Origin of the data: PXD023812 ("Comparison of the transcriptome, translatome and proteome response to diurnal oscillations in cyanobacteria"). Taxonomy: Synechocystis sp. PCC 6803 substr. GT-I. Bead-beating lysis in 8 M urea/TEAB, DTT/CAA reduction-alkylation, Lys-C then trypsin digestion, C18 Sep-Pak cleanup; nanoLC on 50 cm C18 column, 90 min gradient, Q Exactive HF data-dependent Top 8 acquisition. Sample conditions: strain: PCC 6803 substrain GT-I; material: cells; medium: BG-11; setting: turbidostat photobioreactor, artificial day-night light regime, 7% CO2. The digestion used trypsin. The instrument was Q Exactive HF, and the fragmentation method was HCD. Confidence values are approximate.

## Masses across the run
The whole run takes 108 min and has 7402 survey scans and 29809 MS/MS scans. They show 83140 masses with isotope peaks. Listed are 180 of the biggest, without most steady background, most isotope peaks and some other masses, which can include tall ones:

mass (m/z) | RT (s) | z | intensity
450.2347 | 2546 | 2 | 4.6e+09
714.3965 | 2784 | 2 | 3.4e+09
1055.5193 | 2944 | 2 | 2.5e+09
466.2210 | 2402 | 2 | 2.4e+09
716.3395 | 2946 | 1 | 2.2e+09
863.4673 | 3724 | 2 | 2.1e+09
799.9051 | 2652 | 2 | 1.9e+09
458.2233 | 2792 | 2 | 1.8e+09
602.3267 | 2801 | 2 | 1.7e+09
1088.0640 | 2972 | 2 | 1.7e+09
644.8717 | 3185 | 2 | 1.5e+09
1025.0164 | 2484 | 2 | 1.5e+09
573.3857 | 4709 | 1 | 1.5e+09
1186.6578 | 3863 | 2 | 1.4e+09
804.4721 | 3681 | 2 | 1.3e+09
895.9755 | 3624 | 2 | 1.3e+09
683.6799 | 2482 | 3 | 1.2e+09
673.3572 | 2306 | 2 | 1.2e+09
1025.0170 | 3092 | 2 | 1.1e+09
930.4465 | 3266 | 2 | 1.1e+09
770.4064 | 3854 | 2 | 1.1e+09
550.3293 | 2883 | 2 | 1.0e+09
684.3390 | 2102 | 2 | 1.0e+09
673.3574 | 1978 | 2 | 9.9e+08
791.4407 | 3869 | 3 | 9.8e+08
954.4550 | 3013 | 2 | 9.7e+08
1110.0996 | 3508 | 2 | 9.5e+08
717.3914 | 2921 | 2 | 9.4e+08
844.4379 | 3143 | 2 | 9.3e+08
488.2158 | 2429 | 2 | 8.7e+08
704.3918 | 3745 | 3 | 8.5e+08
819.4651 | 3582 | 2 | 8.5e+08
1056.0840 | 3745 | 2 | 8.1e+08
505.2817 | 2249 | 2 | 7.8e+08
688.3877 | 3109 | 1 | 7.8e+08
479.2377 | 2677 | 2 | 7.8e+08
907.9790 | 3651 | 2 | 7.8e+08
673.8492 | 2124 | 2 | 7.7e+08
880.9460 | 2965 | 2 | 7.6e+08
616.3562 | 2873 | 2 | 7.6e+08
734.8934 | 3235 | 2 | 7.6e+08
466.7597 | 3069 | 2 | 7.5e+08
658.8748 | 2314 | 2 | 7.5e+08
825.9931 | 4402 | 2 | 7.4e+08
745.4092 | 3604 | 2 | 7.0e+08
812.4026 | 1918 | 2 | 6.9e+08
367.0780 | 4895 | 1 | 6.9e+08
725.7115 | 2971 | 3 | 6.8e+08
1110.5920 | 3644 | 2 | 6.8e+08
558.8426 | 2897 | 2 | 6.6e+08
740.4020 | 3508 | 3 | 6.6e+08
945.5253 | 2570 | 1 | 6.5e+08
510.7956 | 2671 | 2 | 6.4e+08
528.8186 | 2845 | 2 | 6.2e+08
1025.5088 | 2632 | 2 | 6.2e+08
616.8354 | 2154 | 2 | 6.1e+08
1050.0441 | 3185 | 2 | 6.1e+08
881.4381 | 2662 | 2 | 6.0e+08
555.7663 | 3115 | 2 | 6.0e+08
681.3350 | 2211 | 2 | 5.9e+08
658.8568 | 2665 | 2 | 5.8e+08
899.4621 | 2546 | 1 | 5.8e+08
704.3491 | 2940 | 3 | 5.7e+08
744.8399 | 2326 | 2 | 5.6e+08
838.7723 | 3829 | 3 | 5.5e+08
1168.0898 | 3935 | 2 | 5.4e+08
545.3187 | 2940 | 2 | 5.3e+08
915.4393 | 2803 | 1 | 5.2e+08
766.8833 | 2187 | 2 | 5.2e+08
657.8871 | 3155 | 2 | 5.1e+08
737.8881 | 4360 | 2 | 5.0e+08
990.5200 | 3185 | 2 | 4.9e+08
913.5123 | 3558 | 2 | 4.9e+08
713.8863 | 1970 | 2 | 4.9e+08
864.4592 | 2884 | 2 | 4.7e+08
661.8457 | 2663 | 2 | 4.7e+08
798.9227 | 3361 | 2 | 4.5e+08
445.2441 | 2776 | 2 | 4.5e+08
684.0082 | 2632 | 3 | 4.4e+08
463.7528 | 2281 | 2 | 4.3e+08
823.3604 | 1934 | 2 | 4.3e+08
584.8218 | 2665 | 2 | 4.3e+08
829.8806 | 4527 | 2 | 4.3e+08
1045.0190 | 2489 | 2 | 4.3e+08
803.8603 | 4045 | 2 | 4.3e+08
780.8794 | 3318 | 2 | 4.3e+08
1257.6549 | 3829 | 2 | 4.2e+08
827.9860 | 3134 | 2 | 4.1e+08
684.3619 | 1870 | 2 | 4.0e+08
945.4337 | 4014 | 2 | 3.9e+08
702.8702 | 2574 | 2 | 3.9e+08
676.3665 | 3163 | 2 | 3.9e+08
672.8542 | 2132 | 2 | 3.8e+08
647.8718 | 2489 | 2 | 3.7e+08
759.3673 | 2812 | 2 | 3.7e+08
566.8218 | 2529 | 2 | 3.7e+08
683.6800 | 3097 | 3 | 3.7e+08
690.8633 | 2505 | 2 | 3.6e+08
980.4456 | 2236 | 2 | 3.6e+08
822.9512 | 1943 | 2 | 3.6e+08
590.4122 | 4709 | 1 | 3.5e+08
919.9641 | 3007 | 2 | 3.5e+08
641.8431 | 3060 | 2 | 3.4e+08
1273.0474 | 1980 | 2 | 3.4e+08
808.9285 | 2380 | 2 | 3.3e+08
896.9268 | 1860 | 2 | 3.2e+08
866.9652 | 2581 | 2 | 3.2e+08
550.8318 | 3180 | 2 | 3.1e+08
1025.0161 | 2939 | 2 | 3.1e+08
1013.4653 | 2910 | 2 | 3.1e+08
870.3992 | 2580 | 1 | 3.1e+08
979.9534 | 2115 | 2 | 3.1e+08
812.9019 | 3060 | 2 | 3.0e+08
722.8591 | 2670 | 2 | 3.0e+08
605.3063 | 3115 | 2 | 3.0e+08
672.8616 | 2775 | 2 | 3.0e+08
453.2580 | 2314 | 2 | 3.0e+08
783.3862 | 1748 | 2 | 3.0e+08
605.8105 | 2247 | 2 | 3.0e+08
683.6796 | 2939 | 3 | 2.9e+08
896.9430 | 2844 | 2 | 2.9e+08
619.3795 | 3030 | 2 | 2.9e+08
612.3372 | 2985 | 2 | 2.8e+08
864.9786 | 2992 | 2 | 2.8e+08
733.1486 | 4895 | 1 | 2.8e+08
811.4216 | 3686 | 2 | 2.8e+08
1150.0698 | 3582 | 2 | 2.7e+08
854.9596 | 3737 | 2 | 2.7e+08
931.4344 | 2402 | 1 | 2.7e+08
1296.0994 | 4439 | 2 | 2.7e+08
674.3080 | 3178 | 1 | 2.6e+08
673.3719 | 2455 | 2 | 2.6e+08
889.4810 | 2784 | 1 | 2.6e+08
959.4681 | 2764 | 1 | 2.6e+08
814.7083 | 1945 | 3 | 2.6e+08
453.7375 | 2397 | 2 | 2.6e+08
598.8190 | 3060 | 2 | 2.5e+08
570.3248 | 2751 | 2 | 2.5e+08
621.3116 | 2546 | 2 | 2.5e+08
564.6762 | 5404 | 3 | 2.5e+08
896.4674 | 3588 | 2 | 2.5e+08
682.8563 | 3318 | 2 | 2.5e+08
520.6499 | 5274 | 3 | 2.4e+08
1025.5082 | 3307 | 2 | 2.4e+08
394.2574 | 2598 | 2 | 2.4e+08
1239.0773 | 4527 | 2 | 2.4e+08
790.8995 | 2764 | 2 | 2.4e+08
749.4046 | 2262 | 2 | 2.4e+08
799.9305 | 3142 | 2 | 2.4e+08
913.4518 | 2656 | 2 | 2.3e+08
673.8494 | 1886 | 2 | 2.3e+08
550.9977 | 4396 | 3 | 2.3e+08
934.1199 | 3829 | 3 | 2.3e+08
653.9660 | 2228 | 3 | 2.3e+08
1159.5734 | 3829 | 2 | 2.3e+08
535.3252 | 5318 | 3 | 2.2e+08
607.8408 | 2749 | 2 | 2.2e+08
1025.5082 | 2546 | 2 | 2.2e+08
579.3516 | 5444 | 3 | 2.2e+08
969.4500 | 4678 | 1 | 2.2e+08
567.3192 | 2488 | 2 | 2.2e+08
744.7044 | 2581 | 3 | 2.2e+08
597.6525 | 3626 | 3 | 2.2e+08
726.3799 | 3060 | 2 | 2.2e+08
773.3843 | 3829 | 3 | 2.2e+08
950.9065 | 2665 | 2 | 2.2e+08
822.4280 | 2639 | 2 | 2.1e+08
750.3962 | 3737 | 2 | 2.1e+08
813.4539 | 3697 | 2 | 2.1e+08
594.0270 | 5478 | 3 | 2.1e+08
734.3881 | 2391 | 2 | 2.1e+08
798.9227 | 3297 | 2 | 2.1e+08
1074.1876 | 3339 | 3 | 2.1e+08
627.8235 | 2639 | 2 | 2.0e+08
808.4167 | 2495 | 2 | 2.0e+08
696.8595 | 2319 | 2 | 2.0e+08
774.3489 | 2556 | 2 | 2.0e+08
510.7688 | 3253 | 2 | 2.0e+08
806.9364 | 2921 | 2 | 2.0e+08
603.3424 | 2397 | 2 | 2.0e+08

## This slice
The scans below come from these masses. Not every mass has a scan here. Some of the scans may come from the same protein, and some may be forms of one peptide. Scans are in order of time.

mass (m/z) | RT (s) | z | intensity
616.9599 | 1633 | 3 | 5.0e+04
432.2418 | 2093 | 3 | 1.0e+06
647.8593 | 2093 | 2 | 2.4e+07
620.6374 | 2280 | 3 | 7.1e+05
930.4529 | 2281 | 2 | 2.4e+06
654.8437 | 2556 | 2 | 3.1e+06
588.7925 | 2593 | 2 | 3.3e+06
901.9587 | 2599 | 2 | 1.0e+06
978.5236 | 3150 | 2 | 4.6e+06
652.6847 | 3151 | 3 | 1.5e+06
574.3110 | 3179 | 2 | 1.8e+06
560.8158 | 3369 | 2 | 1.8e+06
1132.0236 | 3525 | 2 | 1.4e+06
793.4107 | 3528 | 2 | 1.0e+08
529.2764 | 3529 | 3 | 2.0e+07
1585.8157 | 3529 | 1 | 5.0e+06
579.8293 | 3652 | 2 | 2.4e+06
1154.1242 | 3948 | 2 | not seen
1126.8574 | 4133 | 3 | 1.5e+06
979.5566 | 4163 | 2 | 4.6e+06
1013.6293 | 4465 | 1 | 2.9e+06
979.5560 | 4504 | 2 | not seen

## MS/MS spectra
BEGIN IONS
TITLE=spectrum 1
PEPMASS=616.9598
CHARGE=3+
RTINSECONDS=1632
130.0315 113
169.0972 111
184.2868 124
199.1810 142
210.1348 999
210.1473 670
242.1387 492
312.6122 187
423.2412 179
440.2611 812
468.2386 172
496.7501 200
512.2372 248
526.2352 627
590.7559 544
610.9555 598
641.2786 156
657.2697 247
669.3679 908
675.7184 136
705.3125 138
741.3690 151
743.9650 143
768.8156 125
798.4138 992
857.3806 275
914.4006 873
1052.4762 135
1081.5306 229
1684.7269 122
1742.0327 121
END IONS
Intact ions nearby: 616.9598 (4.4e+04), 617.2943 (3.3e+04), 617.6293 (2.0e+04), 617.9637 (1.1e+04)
Assignment: no confident match

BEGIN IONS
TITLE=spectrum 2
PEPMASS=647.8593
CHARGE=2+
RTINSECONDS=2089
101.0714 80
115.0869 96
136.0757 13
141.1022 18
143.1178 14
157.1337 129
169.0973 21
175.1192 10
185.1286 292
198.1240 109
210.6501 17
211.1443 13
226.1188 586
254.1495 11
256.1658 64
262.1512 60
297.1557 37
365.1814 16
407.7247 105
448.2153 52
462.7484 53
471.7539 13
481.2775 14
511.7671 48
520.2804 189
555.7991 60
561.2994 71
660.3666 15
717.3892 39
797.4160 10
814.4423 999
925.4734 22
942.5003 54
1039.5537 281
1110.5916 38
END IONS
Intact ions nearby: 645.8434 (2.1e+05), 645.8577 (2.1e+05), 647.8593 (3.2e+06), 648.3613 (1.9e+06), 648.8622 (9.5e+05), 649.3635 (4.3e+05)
Assignment: ALAPQPGVLGESR [99%]
Annotation: 175.1192 is y1, 262.1512 is y2, 448.2153 is y4, 561.2994 is y5, 660.3666 is y6, 717.3892 is y7, 814.4423 is y8, 407.7247 is y8^2+, 942.5003 is y9, 471.7539 is y9^2+, 1039.5537 is y10, 520.2804 is y10^2+, 1110.5916 is y11, 555.7991 is y11^2+, 185.1286 is b2, 256.1658 is b3, 481.2775 is b5, 797.4160 is y8-NH3, 925.4734 is y9-NH3, 462.7484 is y9-H2O^2+, 511.7671 is y10-NH3^2+, 157.1337 is a2, 141.1022 is AP-CO internal, 169.0973 is AP internal, 198.1240 is PQ-CO internal, 226.1188 is PQ internal, 254.1495 is PGV internal, 297.1557 is APQ internal, 101.0714 is immonium Q

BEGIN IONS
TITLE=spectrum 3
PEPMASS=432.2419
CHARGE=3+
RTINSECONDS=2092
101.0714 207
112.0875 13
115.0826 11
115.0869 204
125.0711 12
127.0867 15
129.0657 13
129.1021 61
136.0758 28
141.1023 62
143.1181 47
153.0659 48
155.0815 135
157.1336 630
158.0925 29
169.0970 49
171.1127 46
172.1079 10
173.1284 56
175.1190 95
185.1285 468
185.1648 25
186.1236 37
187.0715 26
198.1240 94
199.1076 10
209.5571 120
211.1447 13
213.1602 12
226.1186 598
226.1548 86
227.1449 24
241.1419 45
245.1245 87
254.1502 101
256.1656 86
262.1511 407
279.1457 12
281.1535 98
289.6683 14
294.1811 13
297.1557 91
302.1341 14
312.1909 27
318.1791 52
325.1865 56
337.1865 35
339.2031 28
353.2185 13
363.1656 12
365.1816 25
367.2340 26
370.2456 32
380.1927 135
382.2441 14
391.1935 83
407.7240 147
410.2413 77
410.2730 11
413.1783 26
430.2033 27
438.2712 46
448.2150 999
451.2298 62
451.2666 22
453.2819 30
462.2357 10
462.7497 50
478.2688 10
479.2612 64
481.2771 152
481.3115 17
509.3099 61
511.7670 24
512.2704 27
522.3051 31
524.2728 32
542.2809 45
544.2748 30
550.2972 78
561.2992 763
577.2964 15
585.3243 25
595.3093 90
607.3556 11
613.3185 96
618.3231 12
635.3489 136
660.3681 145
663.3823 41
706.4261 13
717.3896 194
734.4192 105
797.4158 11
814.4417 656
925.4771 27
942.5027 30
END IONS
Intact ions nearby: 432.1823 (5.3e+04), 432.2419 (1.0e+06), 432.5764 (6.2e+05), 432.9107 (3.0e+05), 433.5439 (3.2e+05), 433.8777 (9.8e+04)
The same neutral mass as scan 2, in a different charge state and at about the same time. The peaks in common include that scan's y2, y4, y5, y6, y7, y8, y8^2+ and y9.
Assignment: ALAPQPGVLGESR [99%]
Annotation: 175.1190 is y1, 262.1511 is y2, 391.1935 is y3, 448.2150 is y4, 561.2992 is y5, 281.1535 is y5^2+, 660.3681 is y6, 717.3896 is y7, 814.4417 is y8, 407.7240 is y8^2+, 942.5027 is y9, 185.1285 is b2, 256.1656 is b3, 353.2185 is b4, 481.2771 is b5, 635.3489 is b7, 734.4192 is b8, 158.0925 is y1-NH3, 245.1245 is y2-NH3, 430.2033 is y4-H2O, 544.2748 is y5-NH3, 797.4158 is y8-NH3, 925.4771 is y9-NH3, 462.7497 is y9-H2O^2+, 511.7670 is y10-NH3^2+, 618.3231 is b7-NH3, 157.1336 is a2, 453.2819 is a5, 607.3556 is a7, 706.4261 is a8, 127.0867 is PG-CO internal, 141.1023 is AP-CO internal, 143.1181 is LG-CO internal, 155.0815 is PG internal, 169.0970 is AP internal, 171.1127 is LG internal, 185.1648 is VL-CO internal, 187.0715 is GE internal, 198.1240 is PQ-CO internal, 213.1602 is VL internal, 226.1186 is PQ internal, 254.1502 is PGV internal, 297.1557 is APQ internal, 367.2340 is PGVL internal, 380.1927 is PQPG internal, 410.2413 is LAPQ internal, 479.2612 is PQPGV internal, 101.0714 is immonium Q, 112.0875 is immonium R-NH3, 512.2704 is y10-NH3^2+ iso1

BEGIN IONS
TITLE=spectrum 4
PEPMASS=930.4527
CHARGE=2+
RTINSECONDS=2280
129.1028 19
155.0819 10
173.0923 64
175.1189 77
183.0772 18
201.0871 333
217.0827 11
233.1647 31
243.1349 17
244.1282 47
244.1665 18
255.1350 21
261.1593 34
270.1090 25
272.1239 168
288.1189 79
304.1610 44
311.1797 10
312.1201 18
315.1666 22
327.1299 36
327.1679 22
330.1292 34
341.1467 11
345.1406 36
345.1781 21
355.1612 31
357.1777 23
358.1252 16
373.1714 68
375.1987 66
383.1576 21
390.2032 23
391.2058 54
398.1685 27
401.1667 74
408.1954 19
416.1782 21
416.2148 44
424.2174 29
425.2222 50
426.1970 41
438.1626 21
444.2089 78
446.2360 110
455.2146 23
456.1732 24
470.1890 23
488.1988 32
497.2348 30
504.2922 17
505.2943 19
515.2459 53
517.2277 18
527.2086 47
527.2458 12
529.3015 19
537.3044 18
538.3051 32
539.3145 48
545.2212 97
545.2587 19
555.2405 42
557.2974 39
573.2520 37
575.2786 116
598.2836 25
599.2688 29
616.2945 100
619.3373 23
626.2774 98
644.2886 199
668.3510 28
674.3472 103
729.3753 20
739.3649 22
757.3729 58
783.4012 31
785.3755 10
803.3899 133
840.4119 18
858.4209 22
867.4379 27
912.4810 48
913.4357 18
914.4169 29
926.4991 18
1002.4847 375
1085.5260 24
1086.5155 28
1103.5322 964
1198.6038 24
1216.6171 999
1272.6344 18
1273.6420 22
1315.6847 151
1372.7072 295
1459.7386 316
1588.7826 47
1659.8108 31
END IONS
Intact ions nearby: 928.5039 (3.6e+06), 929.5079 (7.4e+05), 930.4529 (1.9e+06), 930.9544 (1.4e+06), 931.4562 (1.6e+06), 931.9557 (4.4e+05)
Assignment: AEAESGVITAQEVEAAER [99%]
Annotation: 175.1189 is y1, 304.1610 is y2, 375.1987 is y3, 446.2360 is y4, 575.2786 is y5, 674.3472 is y6, 803.3899 is y7, 1002.4847 is y9, 1103.5322 is y10, 1216.6171 is y11, 1315.6847 is y12, 1372.7072 is y13, 1459.7386 is y14, 1588.7826 is y15, 1659.8108 is y16, 201.0871 is b2, 272.1239 is b3, 401.1667 is b4, 488.1988 is b5, 545.2212 is b6, 644.2886 is b7, 757.3729 is b8, 858.4209 is b9, 785.3755 is y7-H2O, 913.4357 is y8-H2O, 914.4169 is y8-NH3, 1085.5260 is y10-H2O, 1086.5155 is y10-NH3, 1198.6038 is y11-H2O, 183.0772 is b2-H2O, 383.1576 is b4-H2O, 470.1890 is b5-H2O, 527.2086 is b6-H2O, 626.2774 is b7-H2O, 739.3649 is b8-H2O, 840.4119 is b9-H2O, 173.0923 is a2, 244.1282 is a3, 373.1714 is a4, 517.2277 is a6, 616.2945 is a7, 729.3753 is a8, 217.0827 is ES internal, 270.1090 is AES-H2O internal, 288.1189 is AES internal, 312.1201 is EAE-H2O internal, 330.1292 is EAE internal, 345.1406 is AESG internal, 357.1777 is QEV internal

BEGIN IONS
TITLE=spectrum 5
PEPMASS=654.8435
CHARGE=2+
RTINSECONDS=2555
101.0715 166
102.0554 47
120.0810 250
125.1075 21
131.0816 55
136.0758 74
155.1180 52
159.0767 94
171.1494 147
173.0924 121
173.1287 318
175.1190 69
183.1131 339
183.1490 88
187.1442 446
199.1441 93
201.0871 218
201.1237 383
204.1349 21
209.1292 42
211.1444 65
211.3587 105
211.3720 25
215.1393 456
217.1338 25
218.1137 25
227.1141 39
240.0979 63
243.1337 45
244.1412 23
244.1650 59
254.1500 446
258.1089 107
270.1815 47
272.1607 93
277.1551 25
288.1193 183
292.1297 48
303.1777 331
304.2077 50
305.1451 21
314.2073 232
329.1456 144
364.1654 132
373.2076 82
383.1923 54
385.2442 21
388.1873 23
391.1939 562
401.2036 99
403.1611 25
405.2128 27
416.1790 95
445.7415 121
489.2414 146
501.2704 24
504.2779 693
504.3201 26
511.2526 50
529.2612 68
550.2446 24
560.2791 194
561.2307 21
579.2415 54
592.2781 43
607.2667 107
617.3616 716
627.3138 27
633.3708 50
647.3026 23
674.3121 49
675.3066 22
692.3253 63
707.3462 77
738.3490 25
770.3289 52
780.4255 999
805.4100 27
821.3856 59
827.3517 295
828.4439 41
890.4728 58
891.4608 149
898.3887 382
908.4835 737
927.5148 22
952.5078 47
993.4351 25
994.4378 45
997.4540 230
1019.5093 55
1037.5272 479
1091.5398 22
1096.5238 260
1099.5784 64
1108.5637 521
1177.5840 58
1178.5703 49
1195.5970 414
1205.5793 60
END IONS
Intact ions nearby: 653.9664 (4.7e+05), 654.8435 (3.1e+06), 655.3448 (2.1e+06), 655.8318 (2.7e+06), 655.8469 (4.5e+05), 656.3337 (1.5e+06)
Assignment: LSAEQYLLSRE [99%]
Annotation: 391.1939 is y3, 504.2779 is y4, 617.3616 is y5, 780.4255 is y6, 908.4835 is y7, 1037.5272 is y8, 1108.5637 is y9, 1195.5970 is y10, 201.1237 is b2, 272.1607 is b3, 401.2036 is b4, 529.2612 is b5, 692.3253 is b6, 805.4100 is b7, 890.4728 is y7-H2O, 891.4608 is y7-NH3, 445.7415 is y7-H2O^2+, 1019.5093 is y8-H2O, 1091.5398 is y9-NH3, 1177.5840 is y10-H2O, 1178.5703 is y10-NH3, 183.1131 is b2-H2O, 254.1500 is b3-H2O, 383.1923 is b4-H2O, 511.2526 is b5-H2O, 674.3121 is b6-H2O, 173.1287 is a2, 244.1650 is a3, 373.2076 is a4, 501.2704 is a5, 131.0816 is SA-CO internal, 159.0767 is SA internal, 173.0924 is AE-CO internal, 201.0871 is AE internal, 240.0979 is EQ-H2O internal, 244.1412 is SR internal, 258.1089 is EQ internal, 277.1551 is YL internal, 288.1193 is SAE internal, 292.1297 is QY internal, 329.1456 is AEQ internal, 405.2128 is QYL internal, 416.1790 is SAEQ internal, 101.0715 is immonium Q, 102.0554 is immonium E, 136.0758 is immonium Y
Probably mixed in: TIVVAGYGWC[+57.0215]GK (2+), giving 204.1349 is y2, 215.1393 is b2, 314.2073 is b3, 364.1654 is y3, 550.2446 is y4, 607.2667 is y5, 770.3289 is y6, 827.3517 is y7, 898.3887 is y8, 997.4540 is y9, 1096.5238 is y10

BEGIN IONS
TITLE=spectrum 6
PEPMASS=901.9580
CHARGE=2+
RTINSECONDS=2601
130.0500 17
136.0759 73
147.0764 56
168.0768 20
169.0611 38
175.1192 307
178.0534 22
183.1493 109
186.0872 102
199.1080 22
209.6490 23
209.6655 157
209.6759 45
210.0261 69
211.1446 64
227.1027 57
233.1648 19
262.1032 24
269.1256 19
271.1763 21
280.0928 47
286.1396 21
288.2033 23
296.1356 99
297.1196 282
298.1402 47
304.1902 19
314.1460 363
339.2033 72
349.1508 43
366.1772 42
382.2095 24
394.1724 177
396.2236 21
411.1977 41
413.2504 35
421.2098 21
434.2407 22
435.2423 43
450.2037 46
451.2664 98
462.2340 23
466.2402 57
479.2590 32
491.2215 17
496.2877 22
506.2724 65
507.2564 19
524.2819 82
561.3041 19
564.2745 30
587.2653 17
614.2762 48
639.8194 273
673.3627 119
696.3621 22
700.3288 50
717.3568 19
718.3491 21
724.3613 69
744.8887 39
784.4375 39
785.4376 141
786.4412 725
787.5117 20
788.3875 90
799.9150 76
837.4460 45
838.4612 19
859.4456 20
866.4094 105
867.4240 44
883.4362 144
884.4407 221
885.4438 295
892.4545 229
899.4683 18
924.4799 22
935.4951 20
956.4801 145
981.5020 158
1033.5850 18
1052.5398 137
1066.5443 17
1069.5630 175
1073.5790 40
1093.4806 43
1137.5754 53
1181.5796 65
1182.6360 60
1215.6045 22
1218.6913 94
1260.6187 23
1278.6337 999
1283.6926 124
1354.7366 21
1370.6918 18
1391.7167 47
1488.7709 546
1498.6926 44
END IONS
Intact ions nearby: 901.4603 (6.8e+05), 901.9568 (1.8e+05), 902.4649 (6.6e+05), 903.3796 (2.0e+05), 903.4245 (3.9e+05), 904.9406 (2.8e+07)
Assignment: QGQPLPEAGSLGTDYIR via the M+1 peak [99%]
Annotation: 175.1192 is y1, 288.2033 is y2, 451.2664 is y3, 724.3613 is y6, 837.4460 is y7, 924.4799 is y8, 981.5020 is y9, 1052.5398 is y10, 1181.5796 is y11, 1278.6337 is y12, 639.8194 is y12^2+, 1391.7167 is y13, 696.3621 is y13^2+, 1488.7709 is y14, 744.8887 is y14^2+, 186.0872 is b2, 314.1460 is b3, 411.1977 is b4, 524.2819 is b5, 271.1763 is y2-NH3, 434.2407 is y3-NH3, 1260.6187 is y12-H2O, 799.9150 is y15-H2O^2+, 168.0768 is b2-H2O, 169.0611 is b2-NH3, 296.1356 is b3-H2O, 297.1196 is b3-NH3, 394.1724 is b4-NH3, 506.2724 is b5-H2O, 507.2564 is b5-NH3, 496.2877 is a5, 892.4545 is precursor-H2O^2+, 183.1493 is PL-CO internal, 199.1080 is PE-CO internal, 211.1446 is PL internal, 227.1027 is PE internal, 298.1402 is PEA internal, 339.2033 is QPL internal, 396.2236 is GQPL internal, 136.0759 is immonium Y

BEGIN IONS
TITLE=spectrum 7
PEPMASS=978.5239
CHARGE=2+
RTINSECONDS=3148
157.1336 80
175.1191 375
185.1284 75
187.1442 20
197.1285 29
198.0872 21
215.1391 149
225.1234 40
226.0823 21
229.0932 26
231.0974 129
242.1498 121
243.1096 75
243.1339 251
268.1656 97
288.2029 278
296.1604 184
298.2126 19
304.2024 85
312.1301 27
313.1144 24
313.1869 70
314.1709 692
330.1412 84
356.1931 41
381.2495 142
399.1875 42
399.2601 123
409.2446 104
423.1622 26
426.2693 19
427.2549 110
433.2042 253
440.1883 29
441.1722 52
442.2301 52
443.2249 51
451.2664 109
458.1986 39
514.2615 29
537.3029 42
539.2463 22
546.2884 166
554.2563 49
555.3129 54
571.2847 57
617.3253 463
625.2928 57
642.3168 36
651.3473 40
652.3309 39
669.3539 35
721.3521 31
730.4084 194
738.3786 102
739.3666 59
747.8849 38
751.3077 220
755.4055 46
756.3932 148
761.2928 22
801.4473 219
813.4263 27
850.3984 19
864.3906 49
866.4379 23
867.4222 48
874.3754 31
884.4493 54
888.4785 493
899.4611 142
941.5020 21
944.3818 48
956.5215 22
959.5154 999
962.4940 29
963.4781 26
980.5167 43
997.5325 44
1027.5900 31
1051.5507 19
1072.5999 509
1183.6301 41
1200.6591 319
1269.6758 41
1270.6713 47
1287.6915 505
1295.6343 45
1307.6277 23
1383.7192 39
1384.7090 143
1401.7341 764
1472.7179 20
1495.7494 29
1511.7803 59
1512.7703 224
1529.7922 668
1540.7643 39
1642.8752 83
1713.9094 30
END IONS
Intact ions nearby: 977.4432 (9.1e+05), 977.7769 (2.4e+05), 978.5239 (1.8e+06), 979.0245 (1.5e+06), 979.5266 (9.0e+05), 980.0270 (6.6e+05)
Assignment: ELAIQNSQIASAIALEER [99%]
Annotation: 175.1191 is y1, 433.2042 is y3, 546.2884 is y4, 617.3253 is y5, 730.4084 is y6, 801.4473 is y7, 888.4785 is y8, 959.5154 is y9, 1072.5999 is y10, 1200.6591 is y11, 1287.6915 is y12, 1401.7341 is y13, 1529.7922 is y14, 1642.8752 is y15, 1713.9094 is y16, 243.1339 is b2, 314.1709 is b3, 427.2549 is b4, 555.3129 is b5, 669.3539 is b6, 756.3932 is b7, 884.4493 is b8, 997.5325 is b9, 941.5020 is y9-H2O, 1183.6301 is y11-NH3, 1269.6758 is y12-H2O, 1270.6713 is y12-NH3, 1383.7192 is y13-H2O, 1384.7090 is y13-NH3, 1511.7803 is y14-H2O, 1512.7703 is y14-NH3, 813.4263 is y15-NH3^2+, 225.1234 is b2-H2O, 296.1604 is b3-H2O, 409.2446 is b4-H2O, 537.3029 is b5-H2O, 651.3473 is b6-H2O, 652.3309 is b6-NH3, 738.3786 is b7-H2O, 739.3666 is b7-NH3, 866.4379 is b8-H2O, 867.4222 is b8-NH3, 1051.5507 is b10-NH3, 215.1391 is a2, 399.2601 is a4, 157.1336 is LA-CO internal, 185.1284 is LA internal, 242.1498 is IQ internal, 243.1096 is QN internal, 298.2126 is LAI internal, 312.1301 is QNS-H2O internal, 313.1869 is AIQ internal, 330.1412 is QNS internal, 356.1931 is IQN internal, 426.2693 is LAIQ internal, 443.2249 is IQNS internal, 458.1986 is QNSQ internal

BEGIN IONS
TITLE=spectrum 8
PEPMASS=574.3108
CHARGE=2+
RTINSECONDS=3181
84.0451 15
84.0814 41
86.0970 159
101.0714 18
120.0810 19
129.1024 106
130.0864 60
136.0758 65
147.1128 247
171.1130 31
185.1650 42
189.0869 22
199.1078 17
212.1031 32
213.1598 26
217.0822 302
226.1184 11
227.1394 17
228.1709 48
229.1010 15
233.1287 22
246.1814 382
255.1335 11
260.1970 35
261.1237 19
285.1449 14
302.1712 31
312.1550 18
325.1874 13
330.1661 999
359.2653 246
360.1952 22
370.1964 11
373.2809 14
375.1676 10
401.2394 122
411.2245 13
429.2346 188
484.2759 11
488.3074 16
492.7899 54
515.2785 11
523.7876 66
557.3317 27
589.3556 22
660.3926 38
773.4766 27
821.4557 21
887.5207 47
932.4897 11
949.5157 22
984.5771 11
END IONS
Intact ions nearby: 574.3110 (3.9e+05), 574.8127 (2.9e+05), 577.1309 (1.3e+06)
Assignment: TPQDFWLLK [99%]
Annotation: 147.1128 is y1, 260.1970 is y2, 373.2809 is y3, 821.4557 is y6, 949.5157 is y7, 523.7876 is y8^2+, 199.1078 is b2, 129.1024 is y1-H2O, 130.0864 is y1-NH3, 932.4897 is y7-NH3, 515.2785 is y8-NH3^2+, 171.1130 is a2, 84.0451 is immonium Q-NH3, 84.0814 is immonium K-NH3, 86.0970 is immonium L/I, 101.0714 is immonium Q, 120.0810 is immonium F

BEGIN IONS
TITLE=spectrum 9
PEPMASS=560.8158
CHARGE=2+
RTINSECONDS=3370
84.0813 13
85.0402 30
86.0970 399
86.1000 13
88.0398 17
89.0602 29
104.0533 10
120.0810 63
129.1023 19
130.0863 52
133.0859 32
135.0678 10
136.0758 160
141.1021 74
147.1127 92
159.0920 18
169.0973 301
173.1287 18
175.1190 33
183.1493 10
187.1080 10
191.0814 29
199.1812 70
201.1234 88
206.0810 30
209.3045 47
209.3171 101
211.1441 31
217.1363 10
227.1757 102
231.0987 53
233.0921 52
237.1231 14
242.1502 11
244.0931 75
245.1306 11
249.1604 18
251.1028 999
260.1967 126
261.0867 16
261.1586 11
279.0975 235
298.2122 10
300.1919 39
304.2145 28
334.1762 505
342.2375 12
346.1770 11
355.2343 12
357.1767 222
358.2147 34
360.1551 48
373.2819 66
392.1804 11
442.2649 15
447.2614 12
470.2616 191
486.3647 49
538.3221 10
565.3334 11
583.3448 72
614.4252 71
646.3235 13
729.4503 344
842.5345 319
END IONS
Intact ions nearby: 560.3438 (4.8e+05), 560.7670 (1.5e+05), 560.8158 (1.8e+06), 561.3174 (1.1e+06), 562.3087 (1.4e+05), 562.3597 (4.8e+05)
Assignment: DYIDQLILK [99%]
Annotation: 147.1127 is y1, 260.1967 is y2, 373.2819 is y3, 486.3647 is y4, 614.4252 is y5, 729.4503 is y6, 842.5345 is y7, 279.0975 is b2, 392.1804 is b3, 129.1023 is y1-H2O, 130.0863 is y1-NH3, 261.0867 is b2-H2O, 88.0398 is a1, 251.1028 is a2, 199.1812 is LI-CO internal, 227.1757 is LI internal, 242.1502 is QL internal, 244.0931 is DQ internal, 355.2343 is QLI internal, 357.1767 is IDQ internal, 470.2616 is IDQL internal, 84.0813 is immonium K-NH3, 86.0970 is immonium L/I, 136.0758 is immonium Y

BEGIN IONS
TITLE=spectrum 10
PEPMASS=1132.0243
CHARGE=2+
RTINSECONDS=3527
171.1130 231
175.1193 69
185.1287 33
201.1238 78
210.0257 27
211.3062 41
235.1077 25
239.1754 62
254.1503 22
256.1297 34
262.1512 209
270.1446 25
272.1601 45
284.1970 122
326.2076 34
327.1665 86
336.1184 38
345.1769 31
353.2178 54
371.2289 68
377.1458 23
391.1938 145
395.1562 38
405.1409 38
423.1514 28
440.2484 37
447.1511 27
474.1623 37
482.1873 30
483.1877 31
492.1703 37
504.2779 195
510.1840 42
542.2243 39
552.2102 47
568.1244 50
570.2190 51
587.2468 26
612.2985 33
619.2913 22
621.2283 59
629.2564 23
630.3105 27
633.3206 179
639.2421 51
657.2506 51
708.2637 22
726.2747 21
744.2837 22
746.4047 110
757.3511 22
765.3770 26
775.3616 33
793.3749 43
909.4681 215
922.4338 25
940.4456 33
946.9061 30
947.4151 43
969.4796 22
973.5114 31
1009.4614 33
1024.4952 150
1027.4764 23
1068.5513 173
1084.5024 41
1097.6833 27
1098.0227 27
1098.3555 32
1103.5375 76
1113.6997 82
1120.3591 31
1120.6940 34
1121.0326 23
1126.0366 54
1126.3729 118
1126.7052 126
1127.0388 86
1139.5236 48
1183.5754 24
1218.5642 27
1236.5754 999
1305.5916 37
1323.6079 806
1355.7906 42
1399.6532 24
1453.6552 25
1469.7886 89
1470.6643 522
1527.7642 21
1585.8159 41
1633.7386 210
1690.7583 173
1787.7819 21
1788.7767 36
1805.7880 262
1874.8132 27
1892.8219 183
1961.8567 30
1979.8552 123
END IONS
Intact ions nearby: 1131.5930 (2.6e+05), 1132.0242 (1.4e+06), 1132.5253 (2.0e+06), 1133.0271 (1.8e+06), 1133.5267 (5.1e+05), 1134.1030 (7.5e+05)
Assignment: VALSSN[+0.9840]GYFSPDDYLELESR [99%]
Annotation: 175.1193 is y1, 262.1512 is y2, 391.1938 is y3, 504.2779 is y4, 633.3206 is y5, 746.4047 is y6, 909.4681 is y7, 1024.4952 is y8, 1139.5236 is y9, 1236.5754 is y10, 1323.6079 is y11, 1470.6643 is y12, 1633.7386 is y13, 1690.7583 is y14, 1805.7880 is y15, 1892.8219 is y16, 946.9061 is y16^2+, 1979.8552 is y17, 171.1130 is b2, 284.1970 is b3, 371.2289 is b4, 630.3105 is b7, 793.3749 is b8, 940.4456 is b9, 1027.4764 is b10, 1218.5642 is y10-H2O, 1305.5916 is y11-H2O, 1453.6552 is y12-NH3, 1787.7819 is y15-H2O, 1788.7767 is y15-NH3, 1874.8132 is y16-H2O, 1961.8567 is y17-H2O, 353.2178 is b4-H2O, 440.2484 is b5-H2O, 612.2985 is b7-H2O, 775.3616 is b8-H2O, 922.4338 is b9-H2O, 1009.4614 is b10-H2O, 765.3770 is a8, 185.1287 is AL internal, 201.1238 is LS internal, 235.1077 is FS internal, 254.1503 is ALS-H2O internal, 272.1601 is ALS internal, 336.1184 is N[+0.9840]GY internal, 423.1514 is SN[+0.9840]GY internal, 483.1877 is N[+0.9840]GYF internal, 947.4151 is y16^2+ iso1

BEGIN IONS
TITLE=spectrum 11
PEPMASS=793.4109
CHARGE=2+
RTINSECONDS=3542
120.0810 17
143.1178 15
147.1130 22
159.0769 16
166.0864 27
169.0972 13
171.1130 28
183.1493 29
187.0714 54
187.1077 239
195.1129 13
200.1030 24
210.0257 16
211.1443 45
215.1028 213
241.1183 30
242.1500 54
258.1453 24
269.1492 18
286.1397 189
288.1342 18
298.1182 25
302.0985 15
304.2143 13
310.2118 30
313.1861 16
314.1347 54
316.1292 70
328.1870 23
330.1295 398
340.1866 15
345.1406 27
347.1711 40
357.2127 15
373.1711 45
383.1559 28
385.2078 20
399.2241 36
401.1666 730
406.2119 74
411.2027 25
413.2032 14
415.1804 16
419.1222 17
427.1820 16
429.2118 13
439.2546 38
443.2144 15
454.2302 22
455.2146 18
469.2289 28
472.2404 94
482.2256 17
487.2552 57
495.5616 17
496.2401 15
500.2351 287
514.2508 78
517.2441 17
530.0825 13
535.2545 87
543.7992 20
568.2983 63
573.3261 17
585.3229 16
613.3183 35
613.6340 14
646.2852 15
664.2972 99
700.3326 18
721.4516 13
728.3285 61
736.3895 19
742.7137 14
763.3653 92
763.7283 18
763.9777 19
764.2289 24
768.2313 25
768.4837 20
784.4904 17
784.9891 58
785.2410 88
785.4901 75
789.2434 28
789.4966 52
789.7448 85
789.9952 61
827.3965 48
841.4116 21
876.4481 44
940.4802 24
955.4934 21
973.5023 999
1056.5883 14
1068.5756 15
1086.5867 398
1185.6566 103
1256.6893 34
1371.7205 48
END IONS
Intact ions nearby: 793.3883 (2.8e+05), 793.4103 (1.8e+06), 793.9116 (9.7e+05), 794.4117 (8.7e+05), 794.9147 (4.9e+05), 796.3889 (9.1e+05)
Assignment: DVDAVLPLVEEC[+57.0215]VK [99%]
Annotation: 147.1130 is y1, 406.2119 is y3, 535.2545 is y4, 664.2972 is y5, 763.3653 is y6, 876.4481 is y7, 973.5023 is y8, 487.2552 is y8^2+, 1086.5867 is y9, 543.7992 is y9^2+, 1185.6566 is y10, 1256.6893 is y11, 1371.7205 is y12, 215.1028 is b2, 330.1295 is b3, 401.1666 is b4, 500.2351 is b5, 613.3183 is b6, 517.2441 is y4-H2O, 646.2852 is y5-H2O, 955.4934 is y8-H2O, 1068.5756 is y9-H2O, 383.1559 is b4-H2O, 482.2256 is b5-H2O, 187.1077 is a2, 373.1711 is a4, 472.2404 is a5, 585.3229 is a6, 143.1178 is AV-CO internal, 159.0769 is DA-CO internal, 171.1130 is AV internal, 183.1493 is LP-CO internal, 187.0714 is DA internal, 211.1443 is LP internal, 286.1397 is VDA internal, 310.2118 is VLP internal, 385.2078 is VDAV internal, 399.2241 is DAVL internal, 419.1222 is EEC[+57.0215] internal, 439.2546 is PLVE internal, 568.2983 is PLVEE internal, 728.3285 is PLVEEC[+57.0215] internal

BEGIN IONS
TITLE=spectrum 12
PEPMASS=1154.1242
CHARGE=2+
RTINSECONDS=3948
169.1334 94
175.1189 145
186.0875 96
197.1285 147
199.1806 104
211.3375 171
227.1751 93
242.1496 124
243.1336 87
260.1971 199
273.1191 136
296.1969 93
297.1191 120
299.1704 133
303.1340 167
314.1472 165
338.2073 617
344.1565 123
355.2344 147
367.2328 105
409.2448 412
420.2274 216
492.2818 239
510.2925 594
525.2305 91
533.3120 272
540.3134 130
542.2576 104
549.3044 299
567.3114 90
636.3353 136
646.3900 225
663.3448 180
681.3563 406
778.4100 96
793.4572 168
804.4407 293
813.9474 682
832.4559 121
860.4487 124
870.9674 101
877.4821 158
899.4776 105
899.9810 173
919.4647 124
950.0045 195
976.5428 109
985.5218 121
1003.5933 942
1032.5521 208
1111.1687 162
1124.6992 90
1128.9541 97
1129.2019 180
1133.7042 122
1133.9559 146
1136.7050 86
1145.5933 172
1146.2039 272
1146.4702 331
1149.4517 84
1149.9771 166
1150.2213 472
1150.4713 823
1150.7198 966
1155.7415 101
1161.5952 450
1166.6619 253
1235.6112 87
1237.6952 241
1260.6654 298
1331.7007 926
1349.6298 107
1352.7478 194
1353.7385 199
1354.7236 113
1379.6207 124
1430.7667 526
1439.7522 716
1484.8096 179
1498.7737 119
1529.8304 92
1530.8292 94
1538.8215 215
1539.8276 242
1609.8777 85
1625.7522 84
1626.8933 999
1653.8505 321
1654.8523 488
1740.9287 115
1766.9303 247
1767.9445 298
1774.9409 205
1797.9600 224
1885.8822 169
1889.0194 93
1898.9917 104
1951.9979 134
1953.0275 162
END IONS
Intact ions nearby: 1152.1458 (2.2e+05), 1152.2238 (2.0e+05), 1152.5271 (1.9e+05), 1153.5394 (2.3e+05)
Assignment: [-17.0265]-QLLATGNPVVAVELDRDLC[+57.0215]LK [99%]
Annotation: 260.1971 is y2, 420.2274 is y3, 533.3120 is y4, 804.4407 is y6, 919.4647 is y7, 1032.5521 is y8, 1161.5952 is y9, 1260.6654 is y10, 1331.7007 is y11, 1430.7667 is y12, 1529.8304 is y13, 1626.8933 is y14, 813.9474 is y14^2+, 1740.9287 is y15, 870.9674 is y15^2+, 1797.9600 is y16, 899.4776 is y16^2+, 1898.9917 is y17, 950.0045 is y17^2+, 985.5218 is y18^2+, 338.2073 is b3, 409.2448 is b4, 510.2925 is b5, 567.3114 is b6, 681.3563 is b7, 778.4100 is b8, 877.4821 is b9, 976.5428 is b10, 1774.9409 is b17, 1953.0275 is y18-NH3, 492.2818 is b5-H2O, 549.3044 is b6-H2O, 663.3448 is b7-H2O, 860.4487 is b9-NH3, 197.1285 is a2, 199.1806 is LL-CO internal, 227.1751 is LL internal, 243.1336 is EL internal, 273.1191 is TGN internal, 296.1969 is PVV internal, 344.1565 is ATGN internal, 367.2328 is PVVA internal, 899.9810 is y16^2+ iso1, 1530.8292 is y13 iso1

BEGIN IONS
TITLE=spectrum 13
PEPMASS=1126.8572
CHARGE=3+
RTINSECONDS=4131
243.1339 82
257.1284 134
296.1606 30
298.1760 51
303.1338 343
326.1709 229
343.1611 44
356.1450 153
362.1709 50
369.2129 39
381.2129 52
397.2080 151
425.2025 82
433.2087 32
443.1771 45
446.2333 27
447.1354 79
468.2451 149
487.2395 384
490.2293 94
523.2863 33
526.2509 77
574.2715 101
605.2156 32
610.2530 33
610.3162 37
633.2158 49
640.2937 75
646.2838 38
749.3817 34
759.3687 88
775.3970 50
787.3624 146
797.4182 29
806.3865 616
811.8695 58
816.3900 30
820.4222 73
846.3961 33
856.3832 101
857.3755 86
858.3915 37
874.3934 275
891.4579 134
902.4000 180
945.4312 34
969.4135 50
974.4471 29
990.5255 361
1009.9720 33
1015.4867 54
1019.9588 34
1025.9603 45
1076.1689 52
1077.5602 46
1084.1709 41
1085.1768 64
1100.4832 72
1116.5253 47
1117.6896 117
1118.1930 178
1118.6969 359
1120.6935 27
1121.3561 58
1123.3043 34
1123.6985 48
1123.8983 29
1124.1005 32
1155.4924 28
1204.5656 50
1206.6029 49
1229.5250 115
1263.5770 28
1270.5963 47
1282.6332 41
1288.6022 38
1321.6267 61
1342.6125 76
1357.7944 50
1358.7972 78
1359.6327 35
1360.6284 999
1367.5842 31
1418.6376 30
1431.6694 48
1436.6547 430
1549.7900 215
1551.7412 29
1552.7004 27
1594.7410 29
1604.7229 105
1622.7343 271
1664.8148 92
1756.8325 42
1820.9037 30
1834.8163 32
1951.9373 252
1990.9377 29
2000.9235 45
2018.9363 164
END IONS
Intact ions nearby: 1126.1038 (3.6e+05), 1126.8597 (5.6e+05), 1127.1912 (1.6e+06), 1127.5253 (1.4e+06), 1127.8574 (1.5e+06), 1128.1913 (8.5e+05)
Assignment: PPSVSPPSAAVSEDDWPDLAPPTETNFSPEEI [99%]
Annotation: 487.2395 is y4, 574.2715 is y5, 1263.5770 is y11, 1360.6284 is y12, 1431.6694 is y13, 1756.8325 is y16, 381.2129 is b4, 468.2451 is b5, 749.3817 is b8, 820.4222 is b9, 891.4579 is b10, 990.5255 is b11, 1077.5602 is b12, 1206.6029 is b13, 1321.6267 is b14, 1436.6547 is b15, 1622.7343 is b16, 1834.8163 is b18, 2018.9363 is b20, 243.1339 is y2-H2O, 1342.6125 is y12-H2O, 1418.6376 is b15-H2O, 1604.7229 is b16-H2O, 2000.9235 is b20-H2O, 1594.7410 is a16, 1990.9377 is a20, 296.1606 is PPT internal, 326.1709 is PDL internal, 356.1450 is PEE internal, 397.2080 is PDLA internal, 425.2025 is PPTE internal, 443.1771 is SPEE internal, 447.1354 is SEDD internal, 523.2863 is PPSAAV internal, 526.2509 is PPTET internal, 640.2937 is PPTETN internal

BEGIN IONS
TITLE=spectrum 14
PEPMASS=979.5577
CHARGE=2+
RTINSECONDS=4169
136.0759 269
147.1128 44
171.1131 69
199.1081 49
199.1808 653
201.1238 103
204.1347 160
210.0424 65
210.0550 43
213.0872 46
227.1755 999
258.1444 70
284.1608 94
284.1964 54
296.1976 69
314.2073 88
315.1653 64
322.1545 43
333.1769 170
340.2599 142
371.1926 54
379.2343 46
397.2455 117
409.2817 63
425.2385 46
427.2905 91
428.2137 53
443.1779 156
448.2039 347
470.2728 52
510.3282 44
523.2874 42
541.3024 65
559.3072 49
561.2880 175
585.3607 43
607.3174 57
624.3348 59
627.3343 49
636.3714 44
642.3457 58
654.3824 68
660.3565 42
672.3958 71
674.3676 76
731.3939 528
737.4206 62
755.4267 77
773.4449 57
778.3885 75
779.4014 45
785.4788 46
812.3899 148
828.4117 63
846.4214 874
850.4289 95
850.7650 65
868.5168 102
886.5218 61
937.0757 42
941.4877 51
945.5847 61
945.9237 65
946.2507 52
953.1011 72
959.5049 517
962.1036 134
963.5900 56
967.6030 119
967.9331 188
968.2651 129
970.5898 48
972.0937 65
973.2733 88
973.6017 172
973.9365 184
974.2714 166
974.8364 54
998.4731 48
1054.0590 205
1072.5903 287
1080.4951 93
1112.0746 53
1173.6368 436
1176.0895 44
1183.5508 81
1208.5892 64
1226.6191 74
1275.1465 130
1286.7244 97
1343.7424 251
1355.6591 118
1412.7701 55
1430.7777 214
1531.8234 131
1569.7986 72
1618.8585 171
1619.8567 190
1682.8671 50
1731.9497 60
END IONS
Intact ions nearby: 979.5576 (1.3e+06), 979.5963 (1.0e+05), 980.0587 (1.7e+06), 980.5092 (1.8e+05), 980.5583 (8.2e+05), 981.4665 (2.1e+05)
Assignment: LLLSTSGLTLLN[+0.9840]GLLN[+0.9840]EGK [99%]
Annotation: 147.1128 is y1, 204.1347 is y2, 333.1769 is y3, 448.2039 is y4, 561.2880 is y5, 674.3676 is y6, 731.3939 is y7, 846.4214 is y8, 959.5049 is y9, 1072.5903 is y10, 1173.6368 is y11, 1286.7244 is y12, 1343.7424 is y13, 1430.7777 is y14, 1531.8234 is y15, 1618.8585 is y16, 1731.9497 is y17, 227.1755 is b2, 340.2599 is b3, 427.2905 is b4, 672.3958 is b7, 785.4788 is b8, 886.5218 is b9, 315.1653 is y3-H2O, 828.4117 is y8-H2O, 941.4877 is y9-H2O, 1412.7701 is y14-H2O, 409.2817 is b4-H2O, 510.3282 is b5-H2O, 654.3824 is b7-H2O, 868.5168 is b9-H2O, 199.1808 is a2, 171.1131 is GL internal, 201.1238 is LS internal, 258.1444 is SGL internal, 284.1964 is GLL internal, 296.1976 is LLS-H2O internal, 314.2073 is LLS internal, 1619.8567 is y16 iso1

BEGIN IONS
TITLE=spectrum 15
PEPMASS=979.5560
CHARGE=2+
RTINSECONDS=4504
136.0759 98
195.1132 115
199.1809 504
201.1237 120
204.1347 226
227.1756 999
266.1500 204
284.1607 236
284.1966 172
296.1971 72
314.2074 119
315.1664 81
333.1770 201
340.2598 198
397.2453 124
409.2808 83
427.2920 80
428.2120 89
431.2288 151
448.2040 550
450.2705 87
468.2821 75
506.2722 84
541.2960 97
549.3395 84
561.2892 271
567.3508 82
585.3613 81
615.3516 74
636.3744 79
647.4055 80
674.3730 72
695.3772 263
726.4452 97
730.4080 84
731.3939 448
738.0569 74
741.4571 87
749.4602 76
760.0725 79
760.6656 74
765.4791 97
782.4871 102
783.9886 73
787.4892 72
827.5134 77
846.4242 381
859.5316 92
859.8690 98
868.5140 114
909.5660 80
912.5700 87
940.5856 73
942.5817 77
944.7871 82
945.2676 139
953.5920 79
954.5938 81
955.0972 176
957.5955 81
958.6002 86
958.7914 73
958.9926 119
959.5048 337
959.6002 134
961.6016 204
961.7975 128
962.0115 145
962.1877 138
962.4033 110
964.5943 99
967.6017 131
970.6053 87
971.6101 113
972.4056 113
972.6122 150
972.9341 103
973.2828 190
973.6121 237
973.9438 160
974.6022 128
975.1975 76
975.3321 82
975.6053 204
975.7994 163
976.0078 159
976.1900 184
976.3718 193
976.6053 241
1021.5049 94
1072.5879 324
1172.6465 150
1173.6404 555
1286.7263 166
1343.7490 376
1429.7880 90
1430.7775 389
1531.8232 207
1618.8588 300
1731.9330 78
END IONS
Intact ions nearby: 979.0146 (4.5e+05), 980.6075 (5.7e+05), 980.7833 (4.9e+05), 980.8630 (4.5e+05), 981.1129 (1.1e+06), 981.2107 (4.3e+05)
The same precursor as scan 14, but 6 min later. Recurring here: that scan's y10, y11, y12, y13, y14, y15, y16 and y17.
Assignment: LLLSTSGLTLLN[+0.9840]GLLN[+0.9840]EGK [99%]
Annotation: 204.1347 is y2, 333.1770 is y3, 448.2040 is y4, 561.2892 is y5, 674.3730 is y6, 731.3939 is y7, 846.4242 is y8, 959.5048 is y9, 1072.5879 is y10, 1173.6404 is y11, 1286.7263 is y12, 1343.7490 is y13, 1430.7775 is y14, 1531.8232 is y15, 1618.8588 is y16, 1731.9330 is y17, 227.1756 is b2, 340.2598 is b3, 427.2920 is b4, 315.1664 is y3-H2O, 409.2808 is b4-H2O, 868.5140 is b9-H2O, 199.1809 is a2, 201.1237 is LS internal, 284.1966 is GLL internal, 296.1971 is LLS-H2O internal, 314.2074 is LLS internal

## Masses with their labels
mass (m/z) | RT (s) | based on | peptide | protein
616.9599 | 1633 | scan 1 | unassigned | -
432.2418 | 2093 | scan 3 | ALAPQPGVLGESR | sll1021
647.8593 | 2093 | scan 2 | ALAPQPGVLGESR | sll1021
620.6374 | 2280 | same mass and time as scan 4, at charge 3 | AEAESGVITAQEVEAAER | sll1021
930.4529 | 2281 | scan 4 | AEAESGVITAQEVEAAER | sll1021
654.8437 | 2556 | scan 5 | LSAEQYLLSRE | Sll0911 protein (P74320)
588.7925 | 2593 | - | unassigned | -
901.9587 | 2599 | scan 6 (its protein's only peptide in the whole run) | QGQPLPEAGSLGTDYIR via the M+1 peak | Sll0456 protein (Q55184) (rests on one peptide)
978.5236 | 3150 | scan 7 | ELAIQNSQIASAIALEER | sll1021
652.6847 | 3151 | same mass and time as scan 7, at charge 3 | ELAIQNSQIASAIALEER | sll1021
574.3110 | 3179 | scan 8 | TPQDFWLLK | sll0925
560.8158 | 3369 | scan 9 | DYIDQLILK | Sll0911 protein (P74320)
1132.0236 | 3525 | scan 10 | VALSSN[+0.9840]GYFSPDDYLELESR | sll0925
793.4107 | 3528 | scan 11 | DVDAVLPLVEEC[+57.0215]VK | ppa
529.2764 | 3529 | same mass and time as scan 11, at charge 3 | DVDAVLPLVEEC[+57.0215]VK | ppa
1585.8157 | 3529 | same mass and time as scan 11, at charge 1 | DVDAVLPLVEEC[+57.0215]VK | ppa
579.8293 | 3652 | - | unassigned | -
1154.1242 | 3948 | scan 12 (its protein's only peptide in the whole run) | [-17.0265]-QLLATGNPVVAVELDRDLC[+57.0215]LK | rsmA (rests on one peptide)
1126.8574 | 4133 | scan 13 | PPSVSPPSAAVSEDDWPDLAPPTETNFSPEEI | sll1021
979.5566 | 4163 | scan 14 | LLLSTSGLTLLN[+0.9840]GLLN[+0.9840]EGK | sll1021
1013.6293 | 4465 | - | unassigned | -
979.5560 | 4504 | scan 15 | LLLSTSGLTLLN[+0.9840]GLLN[+0.9840]EGK | sll1021

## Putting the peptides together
- Scans 2, 3, 4, 7, 13, 14 and 15: 5 peptides of Flotillin family inner membrane protein sll1021 (sll1021, P72929). These scans cover residues 366-383, 453-470, 574-586, 609-627 and 642-673 of its 673 residues.
- Scans 5 and 9: 2 peptides of Sll0911 protein (sll0911, P74320). These scans cover residues 104-112 and 118-128 of its 128 residues.
- Scans 8 and 10: 2 peptides of Uncharacterized protein sll0925 (sll0925, P72873). These scans cover residues 2-21 and 151-159 of its 202 residues.